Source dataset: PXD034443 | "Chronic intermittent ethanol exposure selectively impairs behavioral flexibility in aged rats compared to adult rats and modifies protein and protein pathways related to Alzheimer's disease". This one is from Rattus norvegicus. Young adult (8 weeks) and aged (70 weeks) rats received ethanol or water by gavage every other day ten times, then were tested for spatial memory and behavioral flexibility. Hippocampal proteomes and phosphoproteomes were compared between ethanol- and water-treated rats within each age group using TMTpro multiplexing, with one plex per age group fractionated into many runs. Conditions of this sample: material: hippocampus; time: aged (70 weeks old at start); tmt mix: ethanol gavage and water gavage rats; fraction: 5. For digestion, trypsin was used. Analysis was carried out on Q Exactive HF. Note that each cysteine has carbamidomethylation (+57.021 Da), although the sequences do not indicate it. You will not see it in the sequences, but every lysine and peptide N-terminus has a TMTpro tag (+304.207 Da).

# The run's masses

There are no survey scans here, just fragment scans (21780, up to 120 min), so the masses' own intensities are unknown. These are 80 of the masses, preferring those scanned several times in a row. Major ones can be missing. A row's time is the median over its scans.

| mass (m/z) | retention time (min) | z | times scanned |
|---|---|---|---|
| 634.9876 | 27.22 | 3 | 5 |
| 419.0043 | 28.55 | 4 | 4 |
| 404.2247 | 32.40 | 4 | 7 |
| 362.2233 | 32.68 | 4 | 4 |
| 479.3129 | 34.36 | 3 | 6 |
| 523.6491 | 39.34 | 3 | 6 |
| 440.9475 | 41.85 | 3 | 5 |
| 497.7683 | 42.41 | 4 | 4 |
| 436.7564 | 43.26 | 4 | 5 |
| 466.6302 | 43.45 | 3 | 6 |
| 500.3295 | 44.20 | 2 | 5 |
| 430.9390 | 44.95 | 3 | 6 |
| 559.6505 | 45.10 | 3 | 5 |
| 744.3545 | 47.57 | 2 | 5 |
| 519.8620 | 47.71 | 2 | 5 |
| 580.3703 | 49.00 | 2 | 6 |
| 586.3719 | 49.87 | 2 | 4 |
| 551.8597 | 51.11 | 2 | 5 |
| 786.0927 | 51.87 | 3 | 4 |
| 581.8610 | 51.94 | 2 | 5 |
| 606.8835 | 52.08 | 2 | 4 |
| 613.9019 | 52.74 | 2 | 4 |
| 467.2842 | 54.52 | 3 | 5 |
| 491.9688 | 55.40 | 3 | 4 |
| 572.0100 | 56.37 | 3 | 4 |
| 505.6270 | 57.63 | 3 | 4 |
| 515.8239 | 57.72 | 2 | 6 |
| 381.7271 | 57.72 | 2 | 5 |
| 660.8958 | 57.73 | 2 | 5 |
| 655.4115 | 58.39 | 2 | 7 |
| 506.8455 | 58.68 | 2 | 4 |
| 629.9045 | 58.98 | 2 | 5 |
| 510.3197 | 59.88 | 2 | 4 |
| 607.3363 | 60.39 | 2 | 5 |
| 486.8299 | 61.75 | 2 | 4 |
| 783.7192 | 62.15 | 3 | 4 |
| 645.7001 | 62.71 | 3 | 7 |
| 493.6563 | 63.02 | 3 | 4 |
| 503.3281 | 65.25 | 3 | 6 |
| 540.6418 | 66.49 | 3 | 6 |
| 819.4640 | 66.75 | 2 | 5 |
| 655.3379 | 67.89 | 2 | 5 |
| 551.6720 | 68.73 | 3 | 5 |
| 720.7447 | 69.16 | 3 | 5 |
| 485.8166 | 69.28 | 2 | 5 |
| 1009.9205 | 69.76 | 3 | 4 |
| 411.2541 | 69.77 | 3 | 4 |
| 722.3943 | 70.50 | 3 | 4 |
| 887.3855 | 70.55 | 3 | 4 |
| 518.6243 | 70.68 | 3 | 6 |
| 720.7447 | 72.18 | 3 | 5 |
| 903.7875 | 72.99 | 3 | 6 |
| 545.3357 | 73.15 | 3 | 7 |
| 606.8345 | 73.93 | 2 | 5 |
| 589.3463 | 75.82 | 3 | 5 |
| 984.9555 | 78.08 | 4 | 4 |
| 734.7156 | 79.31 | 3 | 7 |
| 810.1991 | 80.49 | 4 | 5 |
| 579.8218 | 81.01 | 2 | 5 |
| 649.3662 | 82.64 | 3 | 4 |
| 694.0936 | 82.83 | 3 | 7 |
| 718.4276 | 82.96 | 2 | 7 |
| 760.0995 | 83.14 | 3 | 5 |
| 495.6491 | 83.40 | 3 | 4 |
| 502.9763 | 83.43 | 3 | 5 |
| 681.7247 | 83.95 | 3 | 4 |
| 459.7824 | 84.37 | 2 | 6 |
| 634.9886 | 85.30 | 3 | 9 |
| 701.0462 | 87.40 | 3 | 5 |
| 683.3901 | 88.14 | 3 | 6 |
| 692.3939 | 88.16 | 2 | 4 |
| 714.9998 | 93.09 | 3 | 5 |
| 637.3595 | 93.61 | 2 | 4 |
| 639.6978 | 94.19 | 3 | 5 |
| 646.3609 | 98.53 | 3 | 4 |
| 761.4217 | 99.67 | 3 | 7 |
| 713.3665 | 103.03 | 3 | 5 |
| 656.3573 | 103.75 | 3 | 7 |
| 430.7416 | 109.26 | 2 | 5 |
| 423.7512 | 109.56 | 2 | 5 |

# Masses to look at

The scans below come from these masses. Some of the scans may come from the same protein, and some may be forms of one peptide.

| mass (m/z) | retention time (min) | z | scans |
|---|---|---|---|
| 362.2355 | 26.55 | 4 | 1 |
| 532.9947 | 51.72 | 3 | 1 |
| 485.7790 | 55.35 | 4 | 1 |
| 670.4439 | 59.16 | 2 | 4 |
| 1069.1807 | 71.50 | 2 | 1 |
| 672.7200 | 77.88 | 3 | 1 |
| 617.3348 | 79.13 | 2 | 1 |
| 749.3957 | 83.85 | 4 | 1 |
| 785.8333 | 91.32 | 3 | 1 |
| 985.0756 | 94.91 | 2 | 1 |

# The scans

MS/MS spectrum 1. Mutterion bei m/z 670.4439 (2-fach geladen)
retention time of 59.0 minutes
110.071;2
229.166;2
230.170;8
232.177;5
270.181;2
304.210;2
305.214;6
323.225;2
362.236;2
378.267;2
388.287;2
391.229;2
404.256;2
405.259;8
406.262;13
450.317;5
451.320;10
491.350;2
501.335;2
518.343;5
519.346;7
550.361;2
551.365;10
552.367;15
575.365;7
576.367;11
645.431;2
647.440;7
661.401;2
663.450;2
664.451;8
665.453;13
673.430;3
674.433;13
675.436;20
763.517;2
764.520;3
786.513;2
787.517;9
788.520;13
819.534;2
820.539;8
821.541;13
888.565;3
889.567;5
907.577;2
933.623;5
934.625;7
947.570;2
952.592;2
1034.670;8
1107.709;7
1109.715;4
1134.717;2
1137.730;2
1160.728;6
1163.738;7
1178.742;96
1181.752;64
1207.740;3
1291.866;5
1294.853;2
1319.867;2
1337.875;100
Putative IDs:
- TIGVITK (95%)
- TLGVITK (5%)
Mass alone cannot separate the I and L versions.
Source protein: Dynamin-1 (Dnm1, P21575) (or a close relative)
Fragment annotation, taking the likeliest candidate: 675.436 b(4); 552.367 y(2); 788.520 b(5); 406.262 b(1); 665.453 y(3); 821.541 y(5); 576.367 b(3); 451.320 y(1); 934.625 y(6); 647.440 y(3)-H2O; 519.346 b(2); 305.214 cleaved tag; 889.567 b(6); 764.520 y(4); 378.267 a(1); 491.350 a(2); 501.335 b(2)-H2O; 270.181 internal-IGV

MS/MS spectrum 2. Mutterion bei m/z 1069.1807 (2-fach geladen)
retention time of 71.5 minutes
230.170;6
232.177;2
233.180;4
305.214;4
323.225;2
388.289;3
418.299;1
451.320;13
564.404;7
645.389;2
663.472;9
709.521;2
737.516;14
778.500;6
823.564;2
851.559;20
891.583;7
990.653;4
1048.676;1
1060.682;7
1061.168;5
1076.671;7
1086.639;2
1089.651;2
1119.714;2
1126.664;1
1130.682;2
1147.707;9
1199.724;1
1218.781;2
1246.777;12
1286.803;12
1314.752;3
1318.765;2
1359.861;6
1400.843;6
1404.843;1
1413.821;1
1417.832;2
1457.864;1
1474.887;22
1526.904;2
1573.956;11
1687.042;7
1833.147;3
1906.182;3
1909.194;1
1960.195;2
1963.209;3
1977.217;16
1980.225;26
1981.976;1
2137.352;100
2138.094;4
Putative IDs:
- KNPQAVLDVLK (99%)
Source protein: Serine/threonine-protein kinase PAK 2 (Pak2, Q64303) (or a close relative)
Fragment annotation: 2137.352 prec; 1474.887 b(8); 851.559 b(2); 737.516 b(1); 451.320 y(1); 1286.803 y(9); 1246.777 b(6); 1573.956 b(9); 1147.707 b(5); 663.472 y(3); 564.404 y(2); 1687.042 b(10); 891.583 y(5); 1076.671 b(4); 1359.861 b(7); 778.500 y(4); 1400.843 y(10); 305.214 cleaved tag; 990.653 y(6); 709.521 a(1); 823.564 a(2); 1130.682 b(5)-NH3; 1119.714 a(5); 1218.781 a(6); 1048.676 a(4); 1457.864 b(8)-NH3

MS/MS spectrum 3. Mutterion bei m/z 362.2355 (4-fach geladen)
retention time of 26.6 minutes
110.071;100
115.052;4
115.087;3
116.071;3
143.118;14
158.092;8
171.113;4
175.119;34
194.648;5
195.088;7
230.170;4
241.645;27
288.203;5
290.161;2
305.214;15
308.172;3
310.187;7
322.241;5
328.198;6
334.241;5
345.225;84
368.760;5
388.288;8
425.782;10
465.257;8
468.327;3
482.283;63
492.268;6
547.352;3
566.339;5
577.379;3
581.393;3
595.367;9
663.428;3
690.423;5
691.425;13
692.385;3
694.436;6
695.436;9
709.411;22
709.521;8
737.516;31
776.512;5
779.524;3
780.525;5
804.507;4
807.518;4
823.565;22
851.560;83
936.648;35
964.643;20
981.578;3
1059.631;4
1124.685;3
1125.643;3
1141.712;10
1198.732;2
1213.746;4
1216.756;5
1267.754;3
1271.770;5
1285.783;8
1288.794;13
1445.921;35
Putative IDs:
- KNIHGIR (99%)
Source protein: Dynamin-1 (Dnm1, P21575) (or a close relative)
Fragment annotation: 110.071 imm(H); 345.225 y(3); 851.560 b(2); 482.283 y(4); 1445.921 prec; 936.648 a(3); 175.119 y(1); 737.516 b(1); 241.645 y(4)²⁺; 823.565 a(2); 709.411 y(6); 964.643 b(3); 305.214 cleaved tag; 143.118 internal-GI-CO; 595.367 y(5); 158.092 y(1)-NH3; 465.257 y(4)-NH3; 709.521 a(1); 195.088 internal-HG; 328.198 y(3)-NH3; 288.203 y(2); 171.113 internal-GI; 308.172 internal-IHG; 692.385 y(6)-NH3

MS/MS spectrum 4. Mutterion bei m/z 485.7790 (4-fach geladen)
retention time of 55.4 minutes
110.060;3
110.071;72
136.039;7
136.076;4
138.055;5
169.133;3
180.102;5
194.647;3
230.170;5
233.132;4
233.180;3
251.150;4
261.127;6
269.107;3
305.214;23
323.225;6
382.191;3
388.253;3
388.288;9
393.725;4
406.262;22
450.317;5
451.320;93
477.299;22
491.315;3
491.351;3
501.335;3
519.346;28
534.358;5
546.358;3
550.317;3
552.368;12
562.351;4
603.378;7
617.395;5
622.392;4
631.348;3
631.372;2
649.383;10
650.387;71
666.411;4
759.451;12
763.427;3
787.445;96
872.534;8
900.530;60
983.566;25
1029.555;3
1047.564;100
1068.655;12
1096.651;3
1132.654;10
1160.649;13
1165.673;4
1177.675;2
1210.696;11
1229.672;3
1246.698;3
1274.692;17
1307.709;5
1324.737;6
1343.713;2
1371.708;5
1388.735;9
Putative IDs:
- TIMHLM(ox)INNTK (99%)
Source protein: Dynamin-1 (Dnm1, P21575) (or a close relative)
Fragment annotation: 1047.564 b(6); 787.445 b(4); 451.320 y(1); 110.071 imm(H); 650.387 b(3); 900.530 b(5); 519.346 b(2); 983.566 b(6)-CH4SO; 305.214 cleaved tag; 406.262 b(1); 1274.692 b(8); 1160.649 b(7); 552.368 y(2); 759.451 a(4); 1210.696 b(8)-CH4SO; 649.383 y(3)-NH3; 1132.654 a(7); 1388.735 b(9); 872.534 a(5); 1324.737 b(9)-CH4SO; 261.127 internal-LM(ox); 1371.708 b(9)-NH3; 534.358 y(2)-H2O; 622.392 a(3); 251.150 internal-HL; 666.411 y(3); 233.132 internal-LM(ox)-CO; 1246.698 a(8); 382.191 internal-IMH; 501.335 b(2)-H2O; 491.351 a(2); 1096.651 b(7)-CH4SO; 763.427 y(4)-NH3; 269.107 internal-MH; 1029.555 b(6)-H2O

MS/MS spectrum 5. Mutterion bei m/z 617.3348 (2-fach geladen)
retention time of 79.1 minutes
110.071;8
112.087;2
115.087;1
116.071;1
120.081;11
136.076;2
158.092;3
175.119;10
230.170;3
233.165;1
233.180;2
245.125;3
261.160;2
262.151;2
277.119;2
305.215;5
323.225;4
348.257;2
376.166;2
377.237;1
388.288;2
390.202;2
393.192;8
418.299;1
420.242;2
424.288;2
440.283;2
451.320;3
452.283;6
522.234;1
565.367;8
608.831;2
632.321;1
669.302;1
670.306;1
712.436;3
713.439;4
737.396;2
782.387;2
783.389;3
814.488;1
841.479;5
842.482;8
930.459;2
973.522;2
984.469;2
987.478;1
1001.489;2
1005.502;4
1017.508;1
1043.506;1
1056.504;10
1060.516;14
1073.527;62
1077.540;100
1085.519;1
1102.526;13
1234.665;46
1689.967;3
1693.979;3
Putative IDs:
- FLFEMSR (99%)
Source protein: Disheveled-associated activator of morphogenesis 1 (Daam1, A0A8I6GM04)
Fragment annotation: 120.081 imm(F); 175.119 y(1); 565.367 b(2); 393.192 y(3); 452.283 b(1); 841.479 b(4); 305.215 cleaved tag; 712.436 b(3); 245.125 y(2)-NH3; 158.092 y(1)-NH3; 376.166 y(3)-NH3; 262.151 y(2); 424.288 a(1); 112.087 imm(R-NH3); 782.387 y(6); 522.234 y(4); 669.302 y(5)

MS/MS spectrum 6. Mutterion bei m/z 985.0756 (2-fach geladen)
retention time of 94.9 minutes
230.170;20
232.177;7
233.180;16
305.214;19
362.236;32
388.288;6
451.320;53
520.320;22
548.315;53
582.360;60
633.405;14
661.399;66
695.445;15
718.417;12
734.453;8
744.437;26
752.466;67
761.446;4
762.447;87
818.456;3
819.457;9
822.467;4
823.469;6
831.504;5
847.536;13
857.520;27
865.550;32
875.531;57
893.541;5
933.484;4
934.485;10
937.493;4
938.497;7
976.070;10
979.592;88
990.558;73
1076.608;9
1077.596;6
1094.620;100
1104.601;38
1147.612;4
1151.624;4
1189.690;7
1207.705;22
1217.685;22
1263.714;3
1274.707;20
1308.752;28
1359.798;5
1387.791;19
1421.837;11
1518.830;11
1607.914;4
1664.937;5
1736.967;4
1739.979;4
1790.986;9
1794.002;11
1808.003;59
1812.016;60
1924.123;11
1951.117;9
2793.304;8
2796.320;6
Putative IDs:
- GWLTIN(deam)NIGIMK (99%)
Source protein: Dynamin-1 (Dnm1, P21575)
Fragment annotation: 1094.620 y(7); 979.592 y(6); 762.447 b(4); 990.558 b(6); 752.466 y(4); 661.399 b(3); 582.360 y(2); 875.531 b(5); 548.315 b(2); 451.320 y(1); 1104.601 b(7); 865.550 y(5); 362.236 b(1); 1308.752 y(9); 857.520 b(5)-H2O; 744.437 b(4)-H2O; 520.320 a(2); 1207.705 y(8); 1217.685 b(8); 1274.707 b(9); 1387.791 b(10); 305.214 cleaved tag; 695.445 y(3); 633.405 a(3); 847.536 a(5); 1421.837 y(10); 1518.830 b(11); 976.070 prec-H2O²⁺; 1076.608 a(7); 734.453 y(4)-H2O; 1189.690 a(8); 1077.596 y(7)-NH3; 1359.798 a(10); 1607.914 y(11)

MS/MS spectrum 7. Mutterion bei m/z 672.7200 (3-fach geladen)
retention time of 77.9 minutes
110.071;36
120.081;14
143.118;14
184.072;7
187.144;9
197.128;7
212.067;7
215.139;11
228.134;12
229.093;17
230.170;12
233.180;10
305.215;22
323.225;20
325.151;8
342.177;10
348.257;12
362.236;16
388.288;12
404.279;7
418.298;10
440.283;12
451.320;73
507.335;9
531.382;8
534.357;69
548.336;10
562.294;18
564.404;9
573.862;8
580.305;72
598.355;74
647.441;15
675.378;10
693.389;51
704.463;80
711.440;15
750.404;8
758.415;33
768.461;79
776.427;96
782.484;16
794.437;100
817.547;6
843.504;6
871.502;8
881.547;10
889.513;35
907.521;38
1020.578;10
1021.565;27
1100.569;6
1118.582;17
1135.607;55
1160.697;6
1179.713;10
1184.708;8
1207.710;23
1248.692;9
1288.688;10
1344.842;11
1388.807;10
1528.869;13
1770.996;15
Putative IDs:
- GW(diox)LTINNIGIM(ox)K (90%)
Source protein: Dynamin-1 (Dnm1, P21575)
Fragment annotation: 794.437 b(4); 776.427 b(4)-H2O; 704.463 y(4)-CH4SO; 768.461 y(4); 598.355 y(2); 451.320 y(1); 580.305 b(2); 534.357 y(2)-CH4SO; 1135.607 b(7); 693.389 b(3); 907.521 b(5); 889.513 b(5)-H2O; 1021.565 b(6); 305.215 cleaved tag; 562.294 b(2)-H2O; 1118.582 b(7)-NH3; 229.093 internal-NN; 362.236 b(1); 647.441 y(3)-CH4SO; 711.440 y(3); 228.134 internal-IN; 215.139 internal-LT; 342.177 internal-INN; 881.547 y(5); 1288.688 b(9)-NH3; 675.378 b(3)-H2O; 1248.692 b(8); 187.144 internal-LT-CO; 197.128 internal-LT-H2O; 817.547 y(5)-CH4SO

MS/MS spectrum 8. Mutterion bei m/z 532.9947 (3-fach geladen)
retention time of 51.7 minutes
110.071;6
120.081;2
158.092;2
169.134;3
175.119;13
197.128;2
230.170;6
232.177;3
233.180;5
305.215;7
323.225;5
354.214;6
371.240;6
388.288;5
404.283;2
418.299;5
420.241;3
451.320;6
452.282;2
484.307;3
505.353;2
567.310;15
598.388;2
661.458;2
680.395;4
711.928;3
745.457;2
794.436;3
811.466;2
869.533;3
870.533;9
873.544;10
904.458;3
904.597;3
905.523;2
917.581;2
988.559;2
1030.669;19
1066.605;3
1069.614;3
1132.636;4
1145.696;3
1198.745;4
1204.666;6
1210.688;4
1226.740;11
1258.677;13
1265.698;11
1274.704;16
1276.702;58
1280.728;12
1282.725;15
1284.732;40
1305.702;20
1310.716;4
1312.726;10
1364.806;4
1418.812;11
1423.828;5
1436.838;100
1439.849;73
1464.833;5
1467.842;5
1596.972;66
Putative IDs:
- FDLNKPVR (90%)
Source protein: Ankyrin repeat and FYVE domain containing 1 (Ankfy1, A0A8I5Y6Q8)
Fragment annotation: 1596.972 prec; 1030.669 y(6); 567.310 b(2); 175.119 y(1); 1226.740 b(5); 305.215 cleaved tag; 371.240 y(3); 354.214 y(3)-NH3; 1198.745 a(5); 680.395 b(3); 794.436 b(4); 711.928 b(7)²⁺; 1145.696 y(7); 120.081 imm(F); 452.282 b(1); 917.581 y(5); 158.092 y(1)-NH3

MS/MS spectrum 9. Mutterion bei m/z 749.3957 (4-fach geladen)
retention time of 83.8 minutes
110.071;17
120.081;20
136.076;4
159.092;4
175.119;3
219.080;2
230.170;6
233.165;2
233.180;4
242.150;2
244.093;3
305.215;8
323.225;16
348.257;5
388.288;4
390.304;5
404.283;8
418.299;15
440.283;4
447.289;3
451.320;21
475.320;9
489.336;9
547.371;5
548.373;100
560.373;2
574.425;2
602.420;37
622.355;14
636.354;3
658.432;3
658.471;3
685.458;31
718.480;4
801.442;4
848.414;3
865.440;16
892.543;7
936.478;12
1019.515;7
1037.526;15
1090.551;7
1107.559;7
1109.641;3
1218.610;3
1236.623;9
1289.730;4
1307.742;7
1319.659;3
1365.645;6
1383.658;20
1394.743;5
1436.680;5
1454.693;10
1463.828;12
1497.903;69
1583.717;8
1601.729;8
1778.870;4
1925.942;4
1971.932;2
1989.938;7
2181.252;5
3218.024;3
Putative IDs: unidentified

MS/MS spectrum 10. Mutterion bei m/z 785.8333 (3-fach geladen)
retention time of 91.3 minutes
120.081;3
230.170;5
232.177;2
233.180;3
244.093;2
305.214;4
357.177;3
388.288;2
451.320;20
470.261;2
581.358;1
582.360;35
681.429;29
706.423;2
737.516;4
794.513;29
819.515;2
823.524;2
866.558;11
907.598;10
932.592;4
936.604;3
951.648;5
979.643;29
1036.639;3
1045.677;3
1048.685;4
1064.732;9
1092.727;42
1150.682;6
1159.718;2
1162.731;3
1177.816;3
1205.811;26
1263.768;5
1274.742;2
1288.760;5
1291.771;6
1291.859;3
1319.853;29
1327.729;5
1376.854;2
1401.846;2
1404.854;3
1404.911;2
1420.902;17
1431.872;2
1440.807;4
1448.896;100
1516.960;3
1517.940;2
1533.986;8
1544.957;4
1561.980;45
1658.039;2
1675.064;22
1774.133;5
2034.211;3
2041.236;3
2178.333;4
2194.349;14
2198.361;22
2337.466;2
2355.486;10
Putative IDs:
- KELIINEILVMK (99%)
Source protein: Serine/threonine-protein kinase PAK 2 (Pak2, Q64303)
Fragment annotation: 1448.896 b(7); 1561.980 b(8); 1092.727 b(4); 582.360 y(2); 1319.853 b(6); 794.513 y(4); 681.429 y(3); 979.643 b(3); 1205.811 b(5); 1675.064 b(9); 451.320 y(1); 1420.902 a(7); 866.558 b(2); 2355.486 prec; 907.598 y(5); 1064.732 a(4); 1533.986 a(8); 1150.682 y(7); 1263.768 y(8); 951.648 a(3); 1774.133 b(10); 1544.957 b(8)-NH3; 737.516 b(1); 305.214 cleaved tag; 1036.639 y(6); 357.177 internal-INE; 1177.816 a(5); 1291.859 a(6); 1431.872 b(7)-NH3; 1658.039 b(9)-NH3; 470.261 internal-IINE; 244.093 internal-NE; 1376.854 y(9)

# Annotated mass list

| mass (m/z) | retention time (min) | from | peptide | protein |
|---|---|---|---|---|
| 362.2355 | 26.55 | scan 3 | KNIHGIR | Dnm1 (or a close relative) |
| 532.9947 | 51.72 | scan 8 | FDLNKPVR | Ankfy1 |
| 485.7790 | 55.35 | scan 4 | TIMHLM(ox)INNTK | Dnm1 (or a close relative) |
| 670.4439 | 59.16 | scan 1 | TIGVITK | Dnm1 (or a close relative) |
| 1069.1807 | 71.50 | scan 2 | KNPQAVLDVLK | Pak2 (or a close relative) |
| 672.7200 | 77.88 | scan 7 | GW(diox)LTINNIGIM(ox)K | Dnm1 |
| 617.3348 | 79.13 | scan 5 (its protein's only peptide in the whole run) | FLFEMSR | Daam1 (rests on one peptide) |
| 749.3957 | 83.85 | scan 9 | no label | - |
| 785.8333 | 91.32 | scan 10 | KELIINEILVMK | Pak2 |
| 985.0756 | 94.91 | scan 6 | GWLTIN(deam)NIGIMK | Dnm1 |

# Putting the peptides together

- Scans 1, 3, 4, 6 and 7: 4 peptides of Dynamin-1 (Dnm1, P21575). These scans cover residues 200-206, 393-399, 524-535 and 684-694 of its 864 residues. 3 of the peptides could also come from a close relative.
- Scans 2 and 10: 2 peptides of Serine/threonine-protein kinase PAK 2 (Pak2, Q64303). These scans cover residues 118-128 and 288-299 of its 524 residues. 1 of the peptides could also come from a close relative.